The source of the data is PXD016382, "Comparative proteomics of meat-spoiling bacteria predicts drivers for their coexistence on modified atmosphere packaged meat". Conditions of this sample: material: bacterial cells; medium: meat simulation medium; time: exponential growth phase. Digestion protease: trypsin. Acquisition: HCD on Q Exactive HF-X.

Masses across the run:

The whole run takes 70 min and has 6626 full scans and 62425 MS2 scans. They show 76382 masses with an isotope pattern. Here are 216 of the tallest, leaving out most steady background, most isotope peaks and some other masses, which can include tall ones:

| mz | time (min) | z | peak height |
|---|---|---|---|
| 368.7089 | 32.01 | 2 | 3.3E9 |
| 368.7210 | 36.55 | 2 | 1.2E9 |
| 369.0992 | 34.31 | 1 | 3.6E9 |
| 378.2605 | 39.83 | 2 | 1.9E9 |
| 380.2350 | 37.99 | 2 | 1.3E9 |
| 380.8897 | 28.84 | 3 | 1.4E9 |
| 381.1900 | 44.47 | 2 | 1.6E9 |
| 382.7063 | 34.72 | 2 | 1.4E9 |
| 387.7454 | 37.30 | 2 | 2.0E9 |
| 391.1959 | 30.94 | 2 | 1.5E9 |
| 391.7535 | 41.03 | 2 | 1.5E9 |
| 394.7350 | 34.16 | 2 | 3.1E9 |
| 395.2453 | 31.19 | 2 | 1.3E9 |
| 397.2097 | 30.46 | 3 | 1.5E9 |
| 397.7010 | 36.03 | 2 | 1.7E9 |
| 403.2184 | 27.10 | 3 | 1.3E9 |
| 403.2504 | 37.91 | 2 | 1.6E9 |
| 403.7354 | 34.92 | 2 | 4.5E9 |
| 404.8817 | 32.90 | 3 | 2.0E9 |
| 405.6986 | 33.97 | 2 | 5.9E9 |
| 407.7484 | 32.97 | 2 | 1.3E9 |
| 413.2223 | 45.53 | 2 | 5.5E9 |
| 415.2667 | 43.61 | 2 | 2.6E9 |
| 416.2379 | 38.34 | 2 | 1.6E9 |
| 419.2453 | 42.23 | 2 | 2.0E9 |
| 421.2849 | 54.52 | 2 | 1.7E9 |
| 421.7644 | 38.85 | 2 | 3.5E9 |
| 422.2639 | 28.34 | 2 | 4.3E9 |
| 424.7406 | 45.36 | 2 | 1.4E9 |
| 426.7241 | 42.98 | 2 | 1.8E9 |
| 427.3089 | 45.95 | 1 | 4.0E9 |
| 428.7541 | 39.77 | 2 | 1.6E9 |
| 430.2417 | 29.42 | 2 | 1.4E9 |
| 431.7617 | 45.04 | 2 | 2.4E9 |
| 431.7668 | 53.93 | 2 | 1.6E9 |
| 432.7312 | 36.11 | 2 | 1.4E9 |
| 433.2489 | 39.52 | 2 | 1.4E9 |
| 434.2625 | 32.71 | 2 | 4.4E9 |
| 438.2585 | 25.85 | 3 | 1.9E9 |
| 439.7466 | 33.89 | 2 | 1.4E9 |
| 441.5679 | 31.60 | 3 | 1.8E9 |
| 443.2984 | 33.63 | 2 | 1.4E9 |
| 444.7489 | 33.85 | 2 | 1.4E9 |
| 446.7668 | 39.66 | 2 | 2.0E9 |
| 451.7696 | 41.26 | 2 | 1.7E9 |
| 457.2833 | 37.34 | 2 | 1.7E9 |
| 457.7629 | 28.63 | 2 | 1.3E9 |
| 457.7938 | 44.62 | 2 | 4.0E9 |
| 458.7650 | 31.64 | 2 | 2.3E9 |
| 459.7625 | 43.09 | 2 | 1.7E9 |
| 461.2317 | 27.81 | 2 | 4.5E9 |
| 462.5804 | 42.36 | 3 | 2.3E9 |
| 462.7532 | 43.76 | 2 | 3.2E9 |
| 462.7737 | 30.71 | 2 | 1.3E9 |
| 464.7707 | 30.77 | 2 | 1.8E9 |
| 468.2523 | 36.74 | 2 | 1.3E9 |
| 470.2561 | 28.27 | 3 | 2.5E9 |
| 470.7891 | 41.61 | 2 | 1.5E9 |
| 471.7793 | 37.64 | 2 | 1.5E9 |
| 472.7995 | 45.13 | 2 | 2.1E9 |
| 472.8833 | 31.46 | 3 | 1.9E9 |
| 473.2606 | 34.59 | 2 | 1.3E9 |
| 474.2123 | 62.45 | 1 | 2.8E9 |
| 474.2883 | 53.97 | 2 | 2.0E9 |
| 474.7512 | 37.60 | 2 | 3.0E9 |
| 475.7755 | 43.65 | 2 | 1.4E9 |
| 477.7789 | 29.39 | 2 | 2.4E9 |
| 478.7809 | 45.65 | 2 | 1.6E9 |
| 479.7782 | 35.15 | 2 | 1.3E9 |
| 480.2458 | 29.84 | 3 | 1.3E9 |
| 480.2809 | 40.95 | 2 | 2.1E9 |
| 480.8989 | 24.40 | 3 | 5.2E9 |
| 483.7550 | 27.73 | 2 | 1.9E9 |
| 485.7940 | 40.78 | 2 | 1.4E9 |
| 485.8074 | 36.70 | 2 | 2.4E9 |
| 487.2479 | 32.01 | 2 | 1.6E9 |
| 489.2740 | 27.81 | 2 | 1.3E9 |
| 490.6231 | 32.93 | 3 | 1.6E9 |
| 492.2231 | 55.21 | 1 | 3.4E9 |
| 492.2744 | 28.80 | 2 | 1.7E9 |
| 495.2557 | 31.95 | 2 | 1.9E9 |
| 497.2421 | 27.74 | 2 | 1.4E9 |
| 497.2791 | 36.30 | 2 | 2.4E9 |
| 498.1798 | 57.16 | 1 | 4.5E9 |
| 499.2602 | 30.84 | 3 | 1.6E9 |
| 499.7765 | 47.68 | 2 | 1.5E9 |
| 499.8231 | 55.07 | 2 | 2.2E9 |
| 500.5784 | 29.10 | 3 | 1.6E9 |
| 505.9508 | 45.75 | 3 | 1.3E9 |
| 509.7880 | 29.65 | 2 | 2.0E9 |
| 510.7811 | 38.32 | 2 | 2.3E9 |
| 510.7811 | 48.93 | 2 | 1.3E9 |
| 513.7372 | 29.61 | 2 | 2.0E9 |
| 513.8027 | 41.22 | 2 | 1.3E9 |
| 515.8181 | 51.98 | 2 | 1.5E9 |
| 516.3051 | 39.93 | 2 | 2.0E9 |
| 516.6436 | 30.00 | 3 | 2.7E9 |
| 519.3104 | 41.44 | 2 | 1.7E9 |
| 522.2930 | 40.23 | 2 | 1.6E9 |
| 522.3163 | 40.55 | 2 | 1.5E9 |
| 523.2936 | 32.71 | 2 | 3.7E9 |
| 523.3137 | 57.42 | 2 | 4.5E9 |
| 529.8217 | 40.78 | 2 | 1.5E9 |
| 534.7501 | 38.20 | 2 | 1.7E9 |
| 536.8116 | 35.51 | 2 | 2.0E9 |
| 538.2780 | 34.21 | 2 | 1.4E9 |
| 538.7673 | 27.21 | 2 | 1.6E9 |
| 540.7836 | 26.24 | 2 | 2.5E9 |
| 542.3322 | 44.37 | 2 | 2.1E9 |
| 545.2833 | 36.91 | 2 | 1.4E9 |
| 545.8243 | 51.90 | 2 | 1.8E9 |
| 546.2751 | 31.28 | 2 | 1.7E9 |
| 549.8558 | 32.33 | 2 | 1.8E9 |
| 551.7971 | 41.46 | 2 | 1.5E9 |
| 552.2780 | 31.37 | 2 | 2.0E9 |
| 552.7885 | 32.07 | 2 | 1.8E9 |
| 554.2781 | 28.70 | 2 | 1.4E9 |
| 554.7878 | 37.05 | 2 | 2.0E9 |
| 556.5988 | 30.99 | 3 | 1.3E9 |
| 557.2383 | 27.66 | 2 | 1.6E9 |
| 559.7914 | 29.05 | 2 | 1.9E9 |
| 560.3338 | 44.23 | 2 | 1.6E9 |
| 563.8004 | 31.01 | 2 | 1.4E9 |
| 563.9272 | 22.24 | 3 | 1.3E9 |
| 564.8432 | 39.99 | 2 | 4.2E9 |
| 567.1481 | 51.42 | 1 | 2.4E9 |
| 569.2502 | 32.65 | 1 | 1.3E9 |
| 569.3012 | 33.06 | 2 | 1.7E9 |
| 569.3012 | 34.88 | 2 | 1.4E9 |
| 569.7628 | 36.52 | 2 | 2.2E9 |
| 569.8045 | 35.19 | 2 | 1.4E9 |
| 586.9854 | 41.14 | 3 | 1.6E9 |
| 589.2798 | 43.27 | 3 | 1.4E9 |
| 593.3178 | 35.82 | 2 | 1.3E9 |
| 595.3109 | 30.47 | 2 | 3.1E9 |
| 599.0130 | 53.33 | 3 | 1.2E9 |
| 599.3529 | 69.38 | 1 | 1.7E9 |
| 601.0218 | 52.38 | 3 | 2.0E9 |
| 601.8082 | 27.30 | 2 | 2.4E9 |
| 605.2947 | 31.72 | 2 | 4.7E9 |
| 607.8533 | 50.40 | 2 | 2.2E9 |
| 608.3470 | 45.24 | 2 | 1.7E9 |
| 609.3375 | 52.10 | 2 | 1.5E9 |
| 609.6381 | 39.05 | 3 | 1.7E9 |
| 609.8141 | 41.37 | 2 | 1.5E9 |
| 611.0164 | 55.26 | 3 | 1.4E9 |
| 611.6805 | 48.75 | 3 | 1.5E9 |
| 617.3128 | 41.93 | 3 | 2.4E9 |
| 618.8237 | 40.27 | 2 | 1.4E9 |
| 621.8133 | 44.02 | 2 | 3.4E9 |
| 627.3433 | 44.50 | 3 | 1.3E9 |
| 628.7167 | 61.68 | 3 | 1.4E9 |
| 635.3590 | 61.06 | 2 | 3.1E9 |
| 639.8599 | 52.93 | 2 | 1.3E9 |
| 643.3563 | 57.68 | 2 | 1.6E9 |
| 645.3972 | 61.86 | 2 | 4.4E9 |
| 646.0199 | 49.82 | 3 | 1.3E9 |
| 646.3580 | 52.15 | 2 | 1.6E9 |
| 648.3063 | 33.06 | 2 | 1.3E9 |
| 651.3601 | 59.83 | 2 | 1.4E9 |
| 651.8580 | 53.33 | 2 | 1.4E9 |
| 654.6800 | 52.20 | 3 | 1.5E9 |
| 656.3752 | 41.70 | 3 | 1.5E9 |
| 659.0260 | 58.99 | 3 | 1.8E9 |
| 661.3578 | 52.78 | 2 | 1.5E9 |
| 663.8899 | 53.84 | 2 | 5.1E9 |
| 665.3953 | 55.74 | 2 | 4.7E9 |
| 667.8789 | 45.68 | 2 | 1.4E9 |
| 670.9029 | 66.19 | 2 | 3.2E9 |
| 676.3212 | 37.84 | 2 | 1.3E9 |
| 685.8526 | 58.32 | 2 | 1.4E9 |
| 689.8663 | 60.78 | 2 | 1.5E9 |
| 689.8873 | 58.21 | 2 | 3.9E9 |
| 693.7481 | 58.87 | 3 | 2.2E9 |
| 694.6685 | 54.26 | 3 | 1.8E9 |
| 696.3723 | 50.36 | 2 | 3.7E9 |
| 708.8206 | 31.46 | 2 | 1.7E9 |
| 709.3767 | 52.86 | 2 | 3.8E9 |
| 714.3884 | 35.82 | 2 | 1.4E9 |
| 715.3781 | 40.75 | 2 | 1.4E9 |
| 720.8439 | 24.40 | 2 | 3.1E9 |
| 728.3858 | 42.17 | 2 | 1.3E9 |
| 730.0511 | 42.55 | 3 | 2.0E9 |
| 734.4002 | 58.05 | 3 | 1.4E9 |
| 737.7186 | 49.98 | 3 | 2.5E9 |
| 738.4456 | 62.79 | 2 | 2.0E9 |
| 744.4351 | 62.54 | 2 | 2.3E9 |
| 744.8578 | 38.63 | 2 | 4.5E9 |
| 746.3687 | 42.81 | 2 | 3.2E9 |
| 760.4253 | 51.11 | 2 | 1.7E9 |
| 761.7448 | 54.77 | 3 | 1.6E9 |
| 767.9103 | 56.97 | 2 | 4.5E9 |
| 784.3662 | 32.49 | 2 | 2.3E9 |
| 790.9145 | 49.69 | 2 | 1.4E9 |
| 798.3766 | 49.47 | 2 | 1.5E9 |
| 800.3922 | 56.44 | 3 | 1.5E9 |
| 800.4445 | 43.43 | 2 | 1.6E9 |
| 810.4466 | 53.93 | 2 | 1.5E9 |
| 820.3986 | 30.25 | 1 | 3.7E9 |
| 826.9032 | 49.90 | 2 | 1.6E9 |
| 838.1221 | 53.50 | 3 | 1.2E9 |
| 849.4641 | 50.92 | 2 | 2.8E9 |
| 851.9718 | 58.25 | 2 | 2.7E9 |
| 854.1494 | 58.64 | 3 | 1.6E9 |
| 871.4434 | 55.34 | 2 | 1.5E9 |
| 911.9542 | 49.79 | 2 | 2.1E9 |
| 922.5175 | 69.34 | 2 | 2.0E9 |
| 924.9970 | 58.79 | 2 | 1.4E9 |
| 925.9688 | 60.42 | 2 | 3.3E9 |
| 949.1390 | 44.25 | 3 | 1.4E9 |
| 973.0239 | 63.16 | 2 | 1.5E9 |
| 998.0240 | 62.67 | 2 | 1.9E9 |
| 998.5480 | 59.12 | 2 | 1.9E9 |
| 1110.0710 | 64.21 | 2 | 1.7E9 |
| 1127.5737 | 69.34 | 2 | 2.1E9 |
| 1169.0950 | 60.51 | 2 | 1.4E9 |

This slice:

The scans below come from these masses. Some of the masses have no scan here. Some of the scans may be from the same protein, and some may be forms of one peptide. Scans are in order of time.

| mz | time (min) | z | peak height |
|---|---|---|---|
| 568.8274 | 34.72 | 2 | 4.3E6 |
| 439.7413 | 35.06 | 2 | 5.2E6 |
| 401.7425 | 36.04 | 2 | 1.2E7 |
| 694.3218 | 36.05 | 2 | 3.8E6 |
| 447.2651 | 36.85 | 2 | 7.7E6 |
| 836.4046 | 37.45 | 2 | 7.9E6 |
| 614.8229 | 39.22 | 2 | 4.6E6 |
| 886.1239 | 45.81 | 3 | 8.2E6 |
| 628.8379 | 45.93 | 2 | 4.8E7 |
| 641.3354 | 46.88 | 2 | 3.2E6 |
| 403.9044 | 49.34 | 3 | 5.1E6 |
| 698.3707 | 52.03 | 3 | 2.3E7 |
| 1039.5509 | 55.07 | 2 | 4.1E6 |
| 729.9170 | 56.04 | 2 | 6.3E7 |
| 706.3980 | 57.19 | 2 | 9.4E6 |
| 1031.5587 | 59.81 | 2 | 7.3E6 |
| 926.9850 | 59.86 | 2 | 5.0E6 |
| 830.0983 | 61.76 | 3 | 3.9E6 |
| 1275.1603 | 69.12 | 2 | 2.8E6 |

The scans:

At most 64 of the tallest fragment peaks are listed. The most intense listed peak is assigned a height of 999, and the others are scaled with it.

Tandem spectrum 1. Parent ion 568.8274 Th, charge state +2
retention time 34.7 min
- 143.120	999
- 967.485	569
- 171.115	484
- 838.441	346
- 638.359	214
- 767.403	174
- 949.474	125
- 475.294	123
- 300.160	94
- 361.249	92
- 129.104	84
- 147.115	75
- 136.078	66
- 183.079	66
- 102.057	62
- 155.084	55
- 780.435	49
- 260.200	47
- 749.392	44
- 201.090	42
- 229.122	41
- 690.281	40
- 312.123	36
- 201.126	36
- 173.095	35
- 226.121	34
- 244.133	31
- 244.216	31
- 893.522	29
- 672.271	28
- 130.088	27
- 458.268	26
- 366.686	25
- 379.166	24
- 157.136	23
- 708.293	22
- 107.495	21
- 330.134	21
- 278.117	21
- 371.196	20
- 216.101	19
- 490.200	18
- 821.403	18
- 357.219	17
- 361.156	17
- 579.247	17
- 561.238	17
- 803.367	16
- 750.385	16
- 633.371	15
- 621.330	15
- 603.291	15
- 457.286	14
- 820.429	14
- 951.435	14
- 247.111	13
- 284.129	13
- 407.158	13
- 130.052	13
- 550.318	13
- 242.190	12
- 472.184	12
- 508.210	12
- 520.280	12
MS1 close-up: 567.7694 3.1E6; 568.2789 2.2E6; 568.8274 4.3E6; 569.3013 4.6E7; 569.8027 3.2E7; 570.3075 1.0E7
Fragment assignments: y1 = 147.12, y5 = 520.28, y6 = 633.37, y7 = 780.44, y8 = 893.52, b2 = 244.13, b3 = 357.22, y1-H2O = 129.10, y1-NH3 = 130.09, y2-NH3 = 201.13, b2-H2O = 226.12
Proposed peptide: DKIFLSQSAK (toss-up)
Protein: LTA synthase family protein (RAK27_07395, A0AAW9K457), if the peptide is right
Apparently also in the isolation window: AVEAEYNTLK, 2+, precursor 569.30. Ions: b2 = 171.12, y2 = 260.20, b3 = 300.16, y3 = 361.25, b4 = 371.20, y4 = 475.29, y5 = 638.36, y6 = 767.40, y7 = 838.44, y8 = 967.49

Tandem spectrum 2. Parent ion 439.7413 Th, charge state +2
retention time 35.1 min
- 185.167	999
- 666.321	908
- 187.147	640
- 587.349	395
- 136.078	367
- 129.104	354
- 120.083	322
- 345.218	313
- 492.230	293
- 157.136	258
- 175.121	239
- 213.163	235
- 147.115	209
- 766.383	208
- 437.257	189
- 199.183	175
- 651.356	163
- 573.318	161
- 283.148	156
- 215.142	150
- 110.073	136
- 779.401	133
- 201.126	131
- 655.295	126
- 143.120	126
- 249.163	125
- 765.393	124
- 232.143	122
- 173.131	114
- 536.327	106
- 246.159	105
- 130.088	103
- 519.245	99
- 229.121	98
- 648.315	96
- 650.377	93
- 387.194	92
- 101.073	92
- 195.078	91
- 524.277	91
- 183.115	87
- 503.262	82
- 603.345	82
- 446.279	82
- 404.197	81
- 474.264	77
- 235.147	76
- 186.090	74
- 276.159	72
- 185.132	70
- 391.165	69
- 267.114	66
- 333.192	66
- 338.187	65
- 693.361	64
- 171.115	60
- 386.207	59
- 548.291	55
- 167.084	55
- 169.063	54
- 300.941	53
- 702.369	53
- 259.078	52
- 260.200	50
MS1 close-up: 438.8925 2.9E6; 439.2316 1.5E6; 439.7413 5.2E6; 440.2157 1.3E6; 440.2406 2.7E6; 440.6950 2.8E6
Fragment assignments: y1 = 147.12, y2 = 276.16, y4 = 519.25, y5 = 666.32, y6 = 779.40, b2 = 213.16, y1-H2O = 129.10, y1-NH3 = 130.09, y3-H2O = 386.21, y3-NH3 = 387.19, y5-H2O = 648.32, a2 = 185.17, int. FDQ = 391.17, Imm-Q = 101.07, Imm-F = 120.08
Proposed peptide: VIFDQEK (very likely)
Protein: LTA synthase family protein (RAK27_07395, A0AAW9K457)

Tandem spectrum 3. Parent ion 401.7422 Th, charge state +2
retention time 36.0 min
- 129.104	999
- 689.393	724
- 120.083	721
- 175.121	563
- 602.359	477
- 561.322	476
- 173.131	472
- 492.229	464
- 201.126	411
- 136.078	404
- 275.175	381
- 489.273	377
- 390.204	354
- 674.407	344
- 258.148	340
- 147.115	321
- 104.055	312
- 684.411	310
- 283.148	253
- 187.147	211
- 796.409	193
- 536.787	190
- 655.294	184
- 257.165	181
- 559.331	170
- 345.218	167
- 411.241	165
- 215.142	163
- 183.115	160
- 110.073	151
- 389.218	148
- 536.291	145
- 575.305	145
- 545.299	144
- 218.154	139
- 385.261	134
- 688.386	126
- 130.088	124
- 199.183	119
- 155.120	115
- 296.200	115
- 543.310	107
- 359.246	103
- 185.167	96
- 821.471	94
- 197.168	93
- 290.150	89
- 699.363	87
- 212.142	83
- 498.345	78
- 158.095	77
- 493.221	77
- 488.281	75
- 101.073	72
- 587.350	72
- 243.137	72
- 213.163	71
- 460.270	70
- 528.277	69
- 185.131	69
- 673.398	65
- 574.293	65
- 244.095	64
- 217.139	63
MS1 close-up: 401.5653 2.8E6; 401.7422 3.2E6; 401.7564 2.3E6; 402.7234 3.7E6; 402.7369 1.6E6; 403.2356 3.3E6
Fragment assignments: y1 = 147.12, y2 = 275.18, y3 = 390.20, y4 = 489.27, y5 = 602.36, y6 = 689.39, b2 = 201.13, y1-H2O = 129.10, y1-NH3 = 130.09, y2-H2O = 257.17, y2-NH3 = 258.15, b2-H2O = 183.12, b3-H2O = 296.20, a2 = 173.13, Imm-Q = 101.07
Proposed peptide: LSLVDQK (near certain)
Protein: Thiamine diphosphokinase (RAK27_17190, A0AAW9K982)
Apparently also in the isolation window: INGPHGEIPIR, 3+, precursor 401.56. Ions: y1 = 175.12, y3 = 385.26, y4 = 498.35, y6 = 684.41, y7 = 821.47

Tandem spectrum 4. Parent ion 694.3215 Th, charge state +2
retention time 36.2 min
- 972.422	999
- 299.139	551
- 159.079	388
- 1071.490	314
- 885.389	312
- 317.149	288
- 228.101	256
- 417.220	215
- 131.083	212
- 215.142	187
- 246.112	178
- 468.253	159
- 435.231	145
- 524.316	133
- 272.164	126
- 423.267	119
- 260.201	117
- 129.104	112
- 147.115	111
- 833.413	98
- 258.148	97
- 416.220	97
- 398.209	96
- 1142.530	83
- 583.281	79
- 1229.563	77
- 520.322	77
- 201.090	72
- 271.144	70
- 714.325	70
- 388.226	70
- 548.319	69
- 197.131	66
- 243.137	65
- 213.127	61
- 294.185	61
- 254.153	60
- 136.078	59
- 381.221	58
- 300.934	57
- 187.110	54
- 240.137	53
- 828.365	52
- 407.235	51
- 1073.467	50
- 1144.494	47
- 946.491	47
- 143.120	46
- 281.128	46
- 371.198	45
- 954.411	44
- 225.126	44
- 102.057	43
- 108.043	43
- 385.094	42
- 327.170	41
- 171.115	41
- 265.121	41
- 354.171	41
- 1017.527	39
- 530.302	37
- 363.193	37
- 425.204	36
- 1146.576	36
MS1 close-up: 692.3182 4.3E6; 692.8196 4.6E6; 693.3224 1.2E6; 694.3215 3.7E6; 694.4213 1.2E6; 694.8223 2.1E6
Fragment assignments: y1 = 147.12, y2 = 294.19, y3 = 381.22, y4 = 468.25, y5 = 583.28, y6 = 714.33, y7 = 828.37, y8 = 885.39, y9 = 972.42, y10 = 1071.49, y11 = 1142.53, y12 = 1229.56, b2 = 159.08, b3 = 246.11, b4 = 317.15, b5 = 416.22, y1-H2O = 129.10, y9-H2O = 954.41, b3-H2O = 228.10, b4-H2O = 299.14, b5-H2O = 398.21, a2 = 131.08, a5 = 388.23, int. AV-CO = 143.12, int. AV = 171.12, int. VS = 187.11, int. SAV-H2O = 240.14, int. SAV = 258.15
Proposed peptide: SASAVSGNMDSSFK (near certain)
Protein: LTA synthase family protein (RAK27_07395, A0AAW9K457)

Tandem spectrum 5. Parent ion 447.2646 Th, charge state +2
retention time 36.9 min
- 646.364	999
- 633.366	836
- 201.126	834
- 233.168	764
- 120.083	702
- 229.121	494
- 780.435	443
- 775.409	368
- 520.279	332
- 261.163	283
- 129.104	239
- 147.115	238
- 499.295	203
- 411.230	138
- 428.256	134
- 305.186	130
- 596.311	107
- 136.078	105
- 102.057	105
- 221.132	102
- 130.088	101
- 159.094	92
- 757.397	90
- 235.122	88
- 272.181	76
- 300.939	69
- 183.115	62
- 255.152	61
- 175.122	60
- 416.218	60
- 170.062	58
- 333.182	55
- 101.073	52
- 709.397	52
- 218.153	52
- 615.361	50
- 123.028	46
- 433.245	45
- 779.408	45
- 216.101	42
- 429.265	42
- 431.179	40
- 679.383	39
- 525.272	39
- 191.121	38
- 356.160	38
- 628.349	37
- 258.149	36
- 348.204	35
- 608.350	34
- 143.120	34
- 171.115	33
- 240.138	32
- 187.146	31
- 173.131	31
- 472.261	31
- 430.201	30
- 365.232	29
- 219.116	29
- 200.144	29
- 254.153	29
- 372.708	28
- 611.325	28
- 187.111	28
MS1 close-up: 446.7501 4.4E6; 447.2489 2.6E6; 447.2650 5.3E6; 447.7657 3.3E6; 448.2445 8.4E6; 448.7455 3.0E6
Fragment assignments: y1 = 147.12, y2 = 218.15, y3 = 305.19, y4 = 433.25, y5 = 520.28, y6 = 633.37, y7 = 780.44, b2 = 261.16, y1-H2O = 129.10, y1-NH3 = 130.09, y2-NH3 = 201.13, y4-NH3 = 416.22, y6-H2O = 615.36, a2 = 233.17, int. SQ = 216.10, Imm-Q = 101.07, Imm-F = 120.08
Proposed peptide: IFLSQSAK (near certain)
Protein: LTA synthase family protein (RAK27_07395, A0AAW9K457)

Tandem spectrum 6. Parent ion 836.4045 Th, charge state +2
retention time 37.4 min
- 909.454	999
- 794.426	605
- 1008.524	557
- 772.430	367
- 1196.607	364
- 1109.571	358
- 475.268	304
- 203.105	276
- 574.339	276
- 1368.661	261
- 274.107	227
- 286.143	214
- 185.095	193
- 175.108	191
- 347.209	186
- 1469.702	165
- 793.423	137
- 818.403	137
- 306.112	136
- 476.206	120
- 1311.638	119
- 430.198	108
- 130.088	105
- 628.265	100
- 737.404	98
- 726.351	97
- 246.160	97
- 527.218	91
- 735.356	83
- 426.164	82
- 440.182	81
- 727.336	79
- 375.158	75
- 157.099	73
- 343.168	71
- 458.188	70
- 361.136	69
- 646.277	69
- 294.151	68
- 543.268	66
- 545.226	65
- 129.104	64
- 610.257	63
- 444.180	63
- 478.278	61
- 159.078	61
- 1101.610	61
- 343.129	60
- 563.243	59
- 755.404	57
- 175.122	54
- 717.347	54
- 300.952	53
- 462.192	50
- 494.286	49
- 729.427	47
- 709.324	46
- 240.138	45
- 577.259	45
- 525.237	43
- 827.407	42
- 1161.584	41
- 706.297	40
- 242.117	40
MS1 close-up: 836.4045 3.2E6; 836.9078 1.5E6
Fragment assignments: y1 = 175.12, y2 = 246.16, y3 = 347.21, y4 = 475.27, y5 = 574.34, y6 = 737.40, y7 = 794.43, y8 = 909.45, y9 = 1008.52, y10 = 1109.57, y11 = 1196.61, y12 = 1311.64, y13 = 1368.66, y14 = 1469.70, y14++ = 735.36, b2 = 203.11, b5 = 476.21, b6 = 563.24, y14-H2O++ = 726.35, b2-H2O = 185.10, b3-H2O = 286.14, b4-H2O = 343.17, b6-H2O = 545.23, b7-H2O = 646.28, a2 = 175.11, parent-H2O++ = 827.41, int. TG = 159.08, int. TGD = 274.11, int. TTGD = 375.16
Proposed peptide: TTTGDSTVDGYVQTAR (near certain)
Protein: LTA synthase family protein (RAK27_07395, A0AAW9K457)

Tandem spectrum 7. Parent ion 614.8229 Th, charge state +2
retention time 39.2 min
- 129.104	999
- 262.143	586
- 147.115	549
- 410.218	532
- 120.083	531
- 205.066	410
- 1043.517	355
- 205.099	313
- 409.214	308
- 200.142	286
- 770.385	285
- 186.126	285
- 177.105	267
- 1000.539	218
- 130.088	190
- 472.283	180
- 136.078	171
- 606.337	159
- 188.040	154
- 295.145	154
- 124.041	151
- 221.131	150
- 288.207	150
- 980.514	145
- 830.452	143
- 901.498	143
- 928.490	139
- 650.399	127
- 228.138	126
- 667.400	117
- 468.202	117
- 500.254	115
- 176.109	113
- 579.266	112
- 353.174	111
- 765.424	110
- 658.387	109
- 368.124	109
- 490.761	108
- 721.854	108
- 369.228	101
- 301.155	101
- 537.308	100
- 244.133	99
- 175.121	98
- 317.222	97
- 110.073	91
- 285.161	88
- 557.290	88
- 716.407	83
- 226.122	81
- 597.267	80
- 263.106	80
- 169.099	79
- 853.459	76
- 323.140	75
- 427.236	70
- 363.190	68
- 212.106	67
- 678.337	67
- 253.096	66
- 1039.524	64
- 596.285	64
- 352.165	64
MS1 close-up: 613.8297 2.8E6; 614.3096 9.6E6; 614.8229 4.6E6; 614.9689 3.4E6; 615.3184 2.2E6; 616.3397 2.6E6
Fragment assignments: y1 = 147.12, y3 = 317.22, y5 = 537.31, y6 = 650.40, y7 = 765.42, y8 = 928.49, y9 = 1043.52, b2 = 186.13, b3 = 301.16, y1-H2O = 129.10, y1-NH3 = 130.09, b2-NH3 = 169.10, Imm-Y = 136.08
Proposed peptide: GKDYDLGYGLK (near certain)
Protein: LTA synthase family protein (RAK27_07395, A0AAW9K457)

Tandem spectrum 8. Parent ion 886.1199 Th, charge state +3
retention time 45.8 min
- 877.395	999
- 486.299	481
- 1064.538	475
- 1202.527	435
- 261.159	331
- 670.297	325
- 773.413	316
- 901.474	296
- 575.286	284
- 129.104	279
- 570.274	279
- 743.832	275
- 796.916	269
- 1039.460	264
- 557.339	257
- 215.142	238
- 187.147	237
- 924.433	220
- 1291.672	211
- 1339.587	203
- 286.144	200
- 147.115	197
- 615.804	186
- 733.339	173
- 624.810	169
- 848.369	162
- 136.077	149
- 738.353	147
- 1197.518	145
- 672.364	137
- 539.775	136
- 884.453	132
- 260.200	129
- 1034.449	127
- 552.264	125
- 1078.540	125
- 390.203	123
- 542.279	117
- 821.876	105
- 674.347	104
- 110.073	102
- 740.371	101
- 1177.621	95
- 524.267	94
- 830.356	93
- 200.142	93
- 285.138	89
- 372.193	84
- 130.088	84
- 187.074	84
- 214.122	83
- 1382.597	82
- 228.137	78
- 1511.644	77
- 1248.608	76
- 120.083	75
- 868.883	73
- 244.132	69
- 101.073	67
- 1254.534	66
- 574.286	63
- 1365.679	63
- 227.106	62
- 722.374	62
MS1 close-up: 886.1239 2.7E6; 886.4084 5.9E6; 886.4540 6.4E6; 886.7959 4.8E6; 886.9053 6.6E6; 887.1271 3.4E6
Fragment assignments: y1 = 147.12, y2 = 260.20, y4 = 486.30, y5 = 557.34, y6 = 672.36, y7 = 773.41, y8 = 901.47, y9 = 1064.54, y10 = 1177.62, y11 = 1291.67, b2 = 215.14, b9 = 1078.54, b9++ = 539.78, b13++ = 740.37, b14++ = 796.92, y1-H2O = 129.10, y1-NH3 = 130.09, y8-NH3 = 884.45, b10-H2O++ = 574.29, b11-H2O = 1248.61, b11-H2O++ = 624.81, b12-H2O++ = 674.35, a2 = 187.15, int. NL-CO = 200.14, int. VN = 214.12, int. PE = 227.11, int. NL = 228.14, Imm-Q = 101.07, Imm-H = 110.07, Imm-Y = 136.08
Proposed peptide: TLLQEHNNQSTVNLYQTDAPELK (very likely)
Protein: LTA synthase family protein (RAK27_07395, A0AAW9K457)
Apparently also in the isolation window: EGVFHYDWYGQENK, 2+, precursor 886.40. Ions: b2 = 187.07, y2 = 261.16, b3 = 286.14, y3 = 390.20, b5 = 570.27, y5 = 575.29, b6 = 733.34, y6 = 738.35, b7 = 848.37, y7 = 924.43, b8 = 1034.45, y8 = 1039.46, b9 = 1197.52, y9 = 1202.53, b10 = 1254.53, y10 = 1339.59, b11 = 1382.60, b12 = 1511.64

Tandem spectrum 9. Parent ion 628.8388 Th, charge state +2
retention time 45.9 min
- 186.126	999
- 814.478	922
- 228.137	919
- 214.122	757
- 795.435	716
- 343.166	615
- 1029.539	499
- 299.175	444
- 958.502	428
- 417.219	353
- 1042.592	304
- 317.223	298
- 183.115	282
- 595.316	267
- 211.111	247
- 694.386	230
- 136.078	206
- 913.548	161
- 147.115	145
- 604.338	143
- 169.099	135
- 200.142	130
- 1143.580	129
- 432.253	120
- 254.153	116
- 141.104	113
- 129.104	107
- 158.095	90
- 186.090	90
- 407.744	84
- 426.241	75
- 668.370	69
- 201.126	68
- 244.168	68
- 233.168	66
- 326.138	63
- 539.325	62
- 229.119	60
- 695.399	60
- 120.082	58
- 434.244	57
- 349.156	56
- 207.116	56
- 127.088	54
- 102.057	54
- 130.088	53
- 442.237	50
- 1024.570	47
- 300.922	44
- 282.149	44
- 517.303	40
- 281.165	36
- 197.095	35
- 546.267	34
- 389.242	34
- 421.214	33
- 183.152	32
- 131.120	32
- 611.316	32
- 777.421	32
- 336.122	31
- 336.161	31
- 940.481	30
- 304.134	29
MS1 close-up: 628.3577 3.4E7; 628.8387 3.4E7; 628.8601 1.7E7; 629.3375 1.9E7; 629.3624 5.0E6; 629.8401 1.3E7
Fragment assignments: y1 = 147.12, y3 = 317.22, y4 = 432.25, y5 = 595.32, y6 = 694.39, y7 = 795.44, y8 = 958.50, y9 = 1029.54, y10 = 1143.58, b2 = 228.14, b3 = 299.18, y1-H2O = 129.10, y1-NH3 = 130.09, y7-H2O = 777.42, y8-H2O = 940.48, b2-NH3 = 211.11, b3-H2O = 281.17, b3-NH3 = 282.15, b5-NH3 = 546.27, a2 = 200.14, int. NA-CO = 158.10, int. TV-H2O = 183.12, int. NA = 186.09, int. TV = 201.13, int. YDG = 336.12, int. AYT = 336.16, int. NAY = 349.16, Imm-Y = 136.08
Proposed peptide: LNAYTVYDGIK (near certain)
Protein: LTA synthase family protein (RAK27_07395, A0AAW9K457)

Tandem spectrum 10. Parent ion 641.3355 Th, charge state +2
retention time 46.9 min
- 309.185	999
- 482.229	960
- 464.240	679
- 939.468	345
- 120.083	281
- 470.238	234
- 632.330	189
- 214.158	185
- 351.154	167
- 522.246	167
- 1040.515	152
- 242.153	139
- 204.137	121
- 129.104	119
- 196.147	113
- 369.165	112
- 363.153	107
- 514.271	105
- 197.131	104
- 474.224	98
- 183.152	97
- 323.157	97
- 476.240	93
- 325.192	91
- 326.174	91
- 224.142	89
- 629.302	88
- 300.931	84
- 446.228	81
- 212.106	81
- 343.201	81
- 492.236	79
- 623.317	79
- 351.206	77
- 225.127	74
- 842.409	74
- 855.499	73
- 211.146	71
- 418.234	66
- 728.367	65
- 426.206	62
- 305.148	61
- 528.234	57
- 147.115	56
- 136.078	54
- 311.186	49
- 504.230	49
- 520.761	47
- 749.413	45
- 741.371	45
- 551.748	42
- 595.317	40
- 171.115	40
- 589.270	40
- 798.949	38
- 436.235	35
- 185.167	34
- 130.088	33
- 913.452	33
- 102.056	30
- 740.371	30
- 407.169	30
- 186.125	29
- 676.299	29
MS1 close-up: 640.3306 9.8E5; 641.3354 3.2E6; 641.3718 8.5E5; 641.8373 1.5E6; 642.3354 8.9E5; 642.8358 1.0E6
Fragment assignments: y1 = 147.12, y2 = 204.14, y3 = 351.21, y4 = 514.27, y5 = 629.30, y6 = 728.37, y7 = 842.41, y8 = 939.47, y8++ = 470.24, y9 = 1040.52, y9++ = 520.76, b2 = 242.15, b3 = 343.20, y1-H2O = 129.10, y1-NH3 = 130.09, y2-H2O = 186.13, b2-H2O = 224.14, b2-NH3 = 225.13, b3-H2O = 325.19, b3-NH3 = 326.17, b8-H2O = 913.45, a2 = 214.16, parent-H2O++ = 632.33, int. PNVD = 426.21, int. PNVDY = 589.27, Imm-F = 120.08, Imm-Y = 136.08
Proposed peptide: QLTPNVDYFGK (near certain)
Protein: LTA synthase family protein (RAK27_07395, A0AAW9K457)

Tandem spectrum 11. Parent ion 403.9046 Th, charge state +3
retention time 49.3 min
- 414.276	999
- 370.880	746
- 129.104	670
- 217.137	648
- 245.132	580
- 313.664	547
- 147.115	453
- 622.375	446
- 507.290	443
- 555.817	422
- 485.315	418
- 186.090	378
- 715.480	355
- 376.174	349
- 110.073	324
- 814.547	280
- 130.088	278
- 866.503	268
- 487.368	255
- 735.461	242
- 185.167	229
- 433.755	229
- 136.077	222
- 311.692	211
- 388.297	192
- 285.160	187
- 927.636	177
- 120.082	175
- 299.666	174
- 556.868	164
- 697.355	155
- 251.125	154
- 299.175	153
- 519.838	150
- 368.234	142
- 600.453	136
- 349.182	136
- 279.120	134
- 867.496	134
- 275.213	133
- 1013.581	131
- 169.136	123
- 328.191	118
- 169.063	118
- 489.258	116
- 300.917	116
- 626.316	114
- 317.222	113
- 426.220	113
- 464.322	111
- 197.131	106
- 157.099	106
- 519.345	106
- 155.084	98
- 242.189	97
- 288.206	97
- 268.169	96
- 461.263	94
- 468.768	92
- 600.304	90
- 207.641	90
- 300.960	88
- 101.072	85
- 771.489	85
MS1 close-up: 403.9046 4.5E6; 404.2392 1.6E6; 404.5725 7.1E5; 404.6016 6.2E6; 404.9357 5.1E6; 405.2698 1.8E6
Fragment assignments: y1 = 147.12, y3 = 317.22, y4 = 414.28, y4++ = 207.64, y5 = 485.32, y6 = 622.38, y6++ = 311.69, y7 = 735.46, y7++ = 368.23, y8 = 866.50, y8++ = 433.76, y9 = 1013.58, y9++ = 507.29, y10++ = 555.82, y10+++ = 370.88, b2 = 197.13, y1-H2O = 129.10, y1-NH3 = 130.09, y2-H2O = 242.19, a2 = 169.14, int. PGL = 268.17, int. PFM = 376.17, int. PFMI = 489.26, int. PFMIH = 626.32, int. PFMIHA = 697.36, Imm-H = 110.07, Imm-F = 120.08
Proposed peptide: VPFMIHAPGLK (near certain)
Protein: LTA synthase family protein (RAK27_07395, A0AAW9K457)
Apparently also in the isolation window: VGQLVDIVLKK, 3+, precursor 404.60. Ions: b2 = 157.10, y2 = 275.21, b3 = 285.16, y3 = 388.30, y4 = 487.37, y5 = 600.45, y6 = 715.48, y7 = 814.55, y8 = 927.64

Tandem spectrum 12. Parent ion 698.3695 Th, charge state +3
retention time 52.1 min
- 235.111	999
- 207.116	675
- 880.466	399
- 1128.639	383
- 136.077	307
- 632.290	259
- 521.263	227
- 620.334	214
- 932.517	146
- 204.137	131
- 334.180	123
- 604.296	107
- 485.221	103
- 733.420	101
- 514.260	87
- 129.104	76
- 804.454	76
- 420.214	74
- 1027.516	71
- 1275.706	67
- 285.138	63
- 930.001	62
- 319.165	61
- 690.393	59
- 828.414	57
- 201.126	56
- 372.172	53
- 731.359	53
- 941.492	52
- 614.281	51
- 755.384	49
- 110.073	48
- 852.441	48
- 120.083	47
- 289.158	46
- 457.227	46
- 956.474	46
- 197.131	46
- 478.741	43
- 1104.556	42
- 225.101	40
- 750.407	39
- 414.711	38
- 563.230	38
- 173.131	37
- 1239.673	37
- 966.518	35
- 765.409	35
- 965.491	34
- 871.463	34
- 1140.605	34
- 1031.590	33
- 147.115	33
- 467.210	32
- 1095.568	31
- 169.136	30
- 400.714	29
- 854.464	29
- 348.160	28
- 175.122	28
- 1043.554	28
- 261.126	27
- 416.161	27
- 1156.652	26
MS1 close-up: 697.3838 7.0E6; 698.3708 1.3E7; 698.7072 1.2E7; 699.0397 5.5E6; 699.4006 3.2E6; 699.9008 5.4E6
Fragment assignments: y1 = 147.12, y2 = 204.14, y3 = 319.17, y4 = 420.21, y5 = 521.26, y6 = 620.33, y7 = 733.42, y8 = 804.45, y10 = 932.52, y11 = 1031.59, y12 = 1128.64, y13 = 1275.71, y15++ = 750.41, y17++ = 880.47, y18++ = 930.00, b2 = 235.11, b3 = 334.18, y1-H2O = 129.10, y17-H2O++ = 871.46, a2 = 207.12, int. VP-CO = 169.14, int. VT-CO = 173.13, int. VP = 197.13, int. VT = 201.13, int. SH = 225.10, int. PY = 261.13, int. HF = 285.14, int. PYS = 348.16, int. SHF = 372.17, int. PYSH = 485.22, int. PYSHF = 632.29, Imm-H = 110.07, Imm-F = 120.08, Imm-Y = 136.08
Proposed peptide: AYVPYSHFPVGAALVTTDGK (near certain)
Protein: Cytidine deaminase (RAK27_04845, A0AAW9JZB8)

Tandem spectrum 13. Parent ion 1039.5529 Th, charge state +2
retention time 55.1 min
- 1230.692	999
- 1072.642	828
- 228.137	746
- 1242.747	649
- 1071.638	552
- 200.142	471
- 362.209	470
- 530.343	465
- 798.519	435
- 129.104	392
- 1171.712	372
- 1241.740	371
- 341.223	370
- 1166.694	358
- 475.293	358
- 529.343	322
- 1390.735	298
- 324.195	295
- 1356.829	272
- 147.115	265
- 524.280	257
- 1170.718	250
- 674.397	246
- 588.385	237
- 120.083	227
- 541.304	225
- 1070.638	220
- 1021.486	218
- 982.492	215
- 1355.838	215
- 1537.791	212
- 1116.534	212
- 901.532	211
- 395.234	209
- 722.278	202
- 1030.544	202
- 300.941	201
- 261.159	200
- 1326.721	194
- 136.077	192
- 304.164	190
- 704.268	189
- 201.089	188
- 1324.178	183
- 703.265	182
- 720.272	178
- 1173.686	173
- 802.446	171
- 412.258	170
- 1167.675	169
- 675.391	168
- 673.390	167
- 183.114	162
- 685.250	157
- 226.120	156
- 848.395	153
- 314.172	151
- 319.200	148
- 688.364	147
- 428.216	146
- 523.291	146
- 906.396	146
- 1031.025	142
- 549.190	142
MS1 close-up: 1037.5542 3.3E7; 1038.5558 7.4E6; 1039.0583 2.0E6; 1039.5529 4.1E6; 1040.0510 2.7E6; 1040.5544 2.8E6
Fragment assignments: y1 = 147.12, y2 = 261.16, y3 = 362.21, y4 = 475.29, y5 = 588.39, y7 = 798.52, y11 = 1230.69, y12 = 1390.74, y13 = 1537.79, b2 = 228.14, b3 = 341.22, b4 = 412.26, b5 = 541.30, y1-H2O = 129.10, y11-CH4SO = 1166.69, y12-CH4SO = 1326.72, b3-NH3 = 324.20, b4-NH3 = 395.23, b5-H2O = 523.29, b5-NH3 = 524.28, a2 = 200.14, parent-H2O++ = 1030.54, int. IAE = 314.17, Imm-F = 120.08
Proposed peptide: QVIAEFC(+57.02)PSTM(+15.99)PILLTNK (near certain)
Protein: Cytidine deaminase (RAK27_04845, A0AAW9JZB8)

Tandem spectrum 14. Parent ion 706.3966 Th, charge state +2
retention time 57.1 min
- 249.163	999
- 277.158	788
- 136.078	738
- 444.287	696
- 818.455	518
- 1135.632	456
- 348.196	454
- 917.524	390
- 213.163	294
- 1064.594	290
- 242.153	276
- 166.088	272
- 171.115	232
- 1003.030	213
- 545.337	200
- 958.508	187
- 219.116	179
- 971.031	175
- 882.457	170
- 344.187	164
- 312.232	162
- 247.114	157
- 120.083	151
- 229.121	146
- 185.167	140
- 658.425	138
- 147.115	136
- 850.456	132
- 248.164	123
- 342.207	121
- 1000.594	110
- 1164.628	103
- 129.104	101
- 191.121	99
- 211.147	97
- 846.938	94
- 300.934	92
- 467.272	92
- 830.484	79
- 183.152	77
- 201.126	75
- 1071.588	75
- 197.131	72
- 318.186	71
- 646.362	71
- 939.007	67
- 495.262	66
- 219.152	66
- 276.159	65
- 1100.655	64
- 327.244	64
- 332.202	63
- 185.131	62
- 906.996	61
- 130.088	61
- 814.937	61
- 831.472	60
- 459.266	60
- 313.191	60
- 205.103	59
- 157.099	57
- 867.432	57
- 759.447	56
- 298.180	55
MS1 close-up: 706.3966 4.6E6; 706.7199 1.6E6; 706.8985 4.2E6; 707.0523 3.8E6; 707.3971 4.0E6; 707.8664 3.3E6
Fragment assignments: y1 = 147.12, y2 = 248.16, y4 = 444.29, y5 = 545.34, y6 = 658.43, y7 = 818.46, y8 = 917.52, y8++ = 459.27, y9 = 1064.59, y10 = 1135.63, b2 = 277.16, b3 = 348.20, b4 = 495.26, b10 = 1164.63, y1-H2O = 129.10, y1-NH3 = 130.09, a2 = 249.16, a4 = 467.27, int. LA = 185.13, int. AF-CO = 191.12, int. PV = 197.13, int. VT = 201.13, int. AF = 219.12, int. TPV = 298.18, int. AFV = 318.19, int. LAF = 332.20, Imm-F = 120.08, Imm-Y = 136.08
Proposed peptide: YLAFVC(+57.02)LTPVTK (near certain)
Protein: Thiamine diphosphokinase (RAK27_17190, A0AAW9K982)
Apparently also in the isolation window: VLVVGLALSGVNAAK, 2+, precursor 705.95. Ions: b2 = 213.16, b3 = 312.23, y7 = 646.36, y8 = 759.45, y9 = 830.48, y11 = 1000.59

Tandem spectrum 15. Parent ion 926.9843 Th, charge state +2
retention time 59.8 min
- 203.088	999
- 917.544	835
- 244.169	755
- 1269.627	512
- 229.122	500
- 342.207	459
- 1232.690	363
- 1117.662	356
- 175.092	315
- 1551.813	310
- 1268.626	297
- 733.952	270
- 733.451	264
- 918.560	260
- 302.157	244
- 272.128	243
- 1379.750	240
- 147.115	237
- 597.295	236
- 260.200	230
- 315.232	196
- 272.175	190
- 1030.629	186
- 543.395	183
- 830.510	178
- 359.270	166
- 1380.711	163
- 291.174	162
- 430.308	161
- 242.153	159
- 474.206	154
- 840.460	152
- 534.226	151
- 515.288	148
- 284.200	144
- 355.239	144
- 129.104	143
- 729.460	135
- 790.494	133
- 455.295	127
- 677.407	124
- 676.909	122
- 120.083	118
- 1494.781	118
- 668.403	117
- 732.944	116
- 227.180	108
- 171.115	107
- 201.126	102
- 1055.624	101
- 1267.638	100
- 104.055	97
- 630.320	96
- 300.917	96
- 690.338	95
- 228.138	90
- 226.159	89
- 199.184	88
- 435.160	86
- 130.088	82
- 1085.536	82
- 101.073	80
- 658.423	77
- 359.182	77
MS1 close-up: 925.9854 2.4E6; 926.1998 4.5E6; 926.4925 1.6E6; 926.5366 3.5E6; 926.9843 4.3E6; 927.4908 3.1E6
Fragment assignments: y1 = 147.12, y2 = 260.20, y3 = 359.27, y4 = 430.31, y5 = 543.40, y6 = 658.42, y7 = 729.46, y8 = 830.51, y9 = 917.54, y10 = 1030.63, y11 = 1117.66, y12 = 1232.69, y13 = 1379.75, y14 = 1494.78, y15 = 1551.81, b2 = 203.09, b3 = 302.16, b4 = 359.18, b5 = 474.21, y1-H2O = 129.10, y1-NH3 = 130.09, a2 = 175.09, int. AV = 171.12, int. SI = 201.13, int. AVG = 228.14, int. DL = 229.12, int. VGD = 272.13, int. LAV = 284.20, int. GDFD = 435.16, Imm-M = 104.06, Imm-F = 120.08
Proposed peptide: MAVGDFDSISTADLAVLK (near certain)
Protein: Thiamine diphosphokinase (RAK27_17190, A0AAW9K982)

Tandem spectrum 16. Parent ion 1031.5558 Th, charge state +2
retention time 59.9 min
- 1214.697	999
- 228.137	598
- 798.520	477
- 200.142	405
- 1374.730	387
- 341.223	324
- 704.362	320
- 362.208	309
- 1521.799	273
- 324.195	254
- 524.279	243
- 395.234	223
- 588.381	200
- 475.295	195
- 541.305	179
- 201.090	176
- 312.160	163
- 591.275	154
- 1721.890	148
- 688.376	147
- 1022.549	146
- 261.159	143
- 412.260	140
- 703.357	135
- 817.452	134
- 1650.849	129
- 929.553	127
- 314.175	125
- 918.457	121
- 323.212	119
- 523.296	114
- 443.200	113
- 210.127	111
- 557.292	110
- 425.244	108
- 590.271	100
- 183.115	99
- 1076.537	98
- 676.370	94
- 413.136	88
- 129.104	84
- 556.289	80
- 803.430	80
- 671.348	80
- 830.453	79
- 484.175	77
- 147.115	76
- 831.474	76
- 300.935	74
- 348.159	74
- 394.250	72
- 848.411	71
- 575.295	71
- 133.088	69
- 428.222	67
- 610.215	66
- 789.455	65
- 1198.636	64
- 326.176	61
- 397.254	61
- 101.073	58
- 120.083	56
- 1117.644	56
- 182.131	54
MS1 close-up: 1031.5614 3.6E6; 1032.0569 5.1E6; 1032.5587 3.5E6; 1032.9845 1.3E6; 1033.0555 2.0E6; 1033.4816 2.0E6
Against scan 13, the neutral mass is about 15.99 Da lighter. The peaks in common include scan 13's b4, b5, y1, y2, y3, y4, y5 and y7. Shifted by that mass: that scan's y11 to 1214.70, y12 to 1374.73, y13 to 1521.80.
Fragment assignments: y1 = 147.12, y2 = 261.16, y3 = 362.21, y4 = 475.30, y5 = 588.38, y7 = 798.52, y8 = 929.55, y10 = 1117.64, y11 = 1214.70, y12 = 1374.73, y13 = 1521.80, y14 = 1650.85, y15 = 1721.89, b2 = 228.14, b3 = 341.22, b4 = 412.26, b5 = 541.31, b6 = 688.38, b7 = 848.41, y1-H2O = 129.10, b2-H2O = 210.13, b3-H2O = 323.21, b3-NH3 = 324.20, b4-H2O = 394.25, b4-NH3 = 395.23, b5-H2O = 523.30, b5-NH3 = 524.28, b6-NH3 = 671.35, a1 = 101.07, a2 = 200.14, parent-H2O++ = 1022.55, int. AE = 201.09, int. IAE = 314.18, int. AEF = 348.16, Imm-F = 120.08
Proposed peptide: QVIAEFC(+57.02)PSTMPILLTNK (near certain)
Protein: Cytidine deaminase (RAK27_04845, A0AAW9JZB8)

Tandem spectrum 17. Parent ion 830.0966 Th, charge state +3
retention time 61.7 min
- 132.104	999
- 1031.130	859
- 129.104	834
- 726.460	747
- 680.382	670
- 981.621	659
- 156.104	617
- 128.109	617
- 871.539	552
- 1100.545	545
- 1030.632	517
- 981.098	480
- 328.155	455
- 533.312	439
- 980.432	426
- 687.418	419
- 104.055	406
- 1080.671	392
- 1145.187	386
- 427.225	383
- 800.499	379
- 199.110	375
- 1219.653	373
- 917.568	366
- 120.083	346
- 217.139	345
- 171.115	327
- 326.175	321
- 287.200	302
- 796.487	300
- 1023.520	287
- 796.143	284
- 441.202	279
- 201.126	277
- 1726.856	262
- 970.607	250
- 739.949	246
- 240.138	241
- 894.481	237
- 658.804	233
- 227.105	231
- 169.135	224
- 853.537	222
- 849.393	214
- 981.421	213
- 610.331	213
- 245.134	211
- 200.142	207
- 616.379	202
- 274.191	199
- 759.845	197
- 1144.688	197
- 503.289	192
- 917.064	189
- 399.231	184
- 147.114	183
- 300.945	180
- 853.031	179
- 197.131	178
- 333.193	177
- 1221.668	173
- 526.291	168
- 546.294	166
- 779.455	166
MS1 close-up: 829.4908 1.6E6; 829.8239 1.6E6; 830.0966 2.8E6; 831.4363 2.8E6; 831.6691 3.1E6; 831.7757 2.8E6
Fragment assignments: y1 = 147.11, y4 = 503.29, y5 = 616.38, y6 = 687.42, y7 = 800.50, y8 = 871.54, y9 = 970.61, b2 = 201.13, b12++ = 658.80, b14++ = 759.85, y1-H2O = 129.10, Imm-M = 104.06
Proposed peptide: ISPAEKDETDTEMAVALALNELK (very likely)
Protein: Thiamine diphosphokinase (RAK27_17190, A0AAW9K982)

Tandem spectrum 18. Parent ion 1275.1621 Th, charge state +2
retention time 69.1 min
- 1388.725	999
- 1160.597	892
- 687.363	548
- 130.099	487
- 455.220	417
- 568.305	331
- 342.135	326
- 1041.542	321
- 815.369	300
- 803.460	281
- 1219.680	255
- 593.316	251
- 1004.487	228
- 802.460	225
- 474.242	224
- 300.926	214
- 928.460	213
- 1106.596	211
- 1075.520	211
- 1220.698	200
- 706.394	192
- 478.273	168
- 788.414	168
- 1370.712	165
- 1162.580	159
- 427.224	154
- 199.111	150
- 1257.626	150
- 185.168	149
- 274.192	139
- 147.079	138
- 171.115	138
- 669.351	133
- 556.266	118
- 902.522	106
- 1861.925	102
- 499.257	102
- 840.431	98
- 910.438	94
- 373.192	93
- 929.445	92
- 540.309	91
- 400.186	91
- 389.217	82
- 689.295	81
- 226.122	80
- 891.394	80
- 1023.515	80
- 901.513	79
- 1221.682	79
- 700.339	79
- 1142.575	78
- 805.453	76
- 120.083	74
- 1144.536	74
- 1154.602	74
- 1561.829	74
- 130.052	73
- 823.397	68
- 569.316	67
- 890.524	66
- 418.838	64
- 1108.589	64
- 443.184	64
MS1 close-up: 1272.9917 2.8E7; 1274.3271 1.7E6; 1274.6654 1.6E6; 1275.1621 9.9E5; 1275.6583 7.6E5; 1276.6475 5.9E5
Fragment assignments: y6 = 687.36, y7 = 788.41, y11 = 1160.60, b6 = 689.30, b8 = 891.39, b9 = 1004.49, b10 = 1075.52, b13 = 1388.73, y6-H2O = 669.35, y11-H2O = 1142.58, b11-H2O = 1144.54, b12-H2O = 1257.63, b13-H2O = 1370.71, int. PGA = 226.12, int. PED = 342.14, int. PGAF = 373.19, int. TPED = 443.18, int. PEDL = 455.22, int. PGAFT = 474.24, int. PEDLI = 568.31, Imm-F = 120.08
Proposed peptide: KGDQMETTIASLLPGAFTPEDLIT with an M+1 precursor (very likely)
Protein: Cytidine deaminase (RAK27_04845, A0AAW9JZB8)

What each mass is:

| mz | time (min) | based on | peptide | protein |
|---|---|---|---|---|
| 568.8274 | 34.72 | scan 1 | DKIFLSQSAK (uncertain) | LTA synthase family protein (A0AAW9K457), if the peptide is right |
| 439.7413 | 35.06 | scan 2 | VIFDQEK | LTA synthase family protein (A0AAW9K457) |
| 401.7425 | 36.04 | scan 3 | LSLVDQK | Thiamine diphosphokinase (A0AAW9K982) |
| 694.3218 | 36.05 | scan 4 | SASAVSGNMDSSFK | LTA synthase family protein (A0AAW9K457) |
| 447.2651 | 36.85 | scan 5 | IFLSQSAK | LTA synthase family protein (A0AAW9K457) |
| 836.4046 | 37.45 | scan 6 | TTTGDSTVDGYVQTAR | LTA synthase family protein (A0AAW9K457) |
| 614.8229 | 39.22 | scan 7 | GKDYDLGYGLK | LTA synthase family protein (A0AAW9K457) |
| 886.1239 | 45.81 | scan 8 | TLLQEHNNQSTVNLYQTDAPELK | LTA synthase family protein (A0AAW9K457) |
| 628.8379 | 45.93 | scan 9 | LNAYTVYDGIK | LTA synthase family protein (A0AAW9K457) |
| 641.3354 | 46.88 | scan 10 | QLTPNVDYFGK | LTA synthase family protein (A0AAW9K457) |
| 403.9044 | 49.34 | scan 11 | VPFMIHAPGLK | LTA synthase family protein (A0AAW9K457) |
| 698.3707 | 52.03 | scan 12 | AYVPYSHFPVGAALVTTDGK | Cytidine deaminase (A0AAW9JZB8) |
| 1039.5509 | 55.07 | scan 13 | QVIAEFC(+57.02)PSTM(+15.99)PILLTNK | Cytidine deaminase (A0AAW9JZB8) |
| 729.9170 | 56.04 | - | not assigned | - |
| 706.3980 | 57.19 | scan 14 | YLAFVC(+57.02)LTPVTK | Thiamine diphosphokinase (A0AAW9K982) |
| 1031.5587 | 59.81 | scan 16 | QVIAEFC(+57.02)PSTMPILLTNK | Cytidine deaminase (A0AAW9JZB8) |
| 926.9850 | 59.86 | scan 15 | MAVGDFDSISTADLAVLK | Thiamine diphosphokinase (A0AAW9K982) |
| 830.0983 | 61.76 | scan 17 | ISPAEKDETDTEMAVALALNELK | Thiamine diphosphokinase (A0AAW9K982) |
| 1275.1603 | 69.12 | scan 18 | KGDQMETTIASLLPGAFTPEDLIT with an M+1 precursor | Cytidine deaminase (A0AAW9JZB8) |

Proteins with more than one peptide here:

- Scans 2, 4, 5, 6, 7, 8, 9, 10 and 11: 9 peptides of LTA synthase family protein (RAK27_07395, A0AAW9K457). These scans cover residues 113-126, 205-215, 242-252, 385-395, 398-405, 439-454, 515-525, 606-612 and 669-691 of its 691 residues. Scan 1 may belong here too.
- Scans 3, 14, 15 and 17: 4 peptides of Thiamine diphosphokinase (RAK27_17190, A0AAW9K982). These scans cover residues 48-65, 73-95 and 158-176 of its 216 residues.
- Scans 12, 13, 16 and 18: 3 peptides of Cytidine deaminase (RAK27_04845, A0AAW9JZB8). These scans cover residues 22-41 and 96-137 of its 137 residues.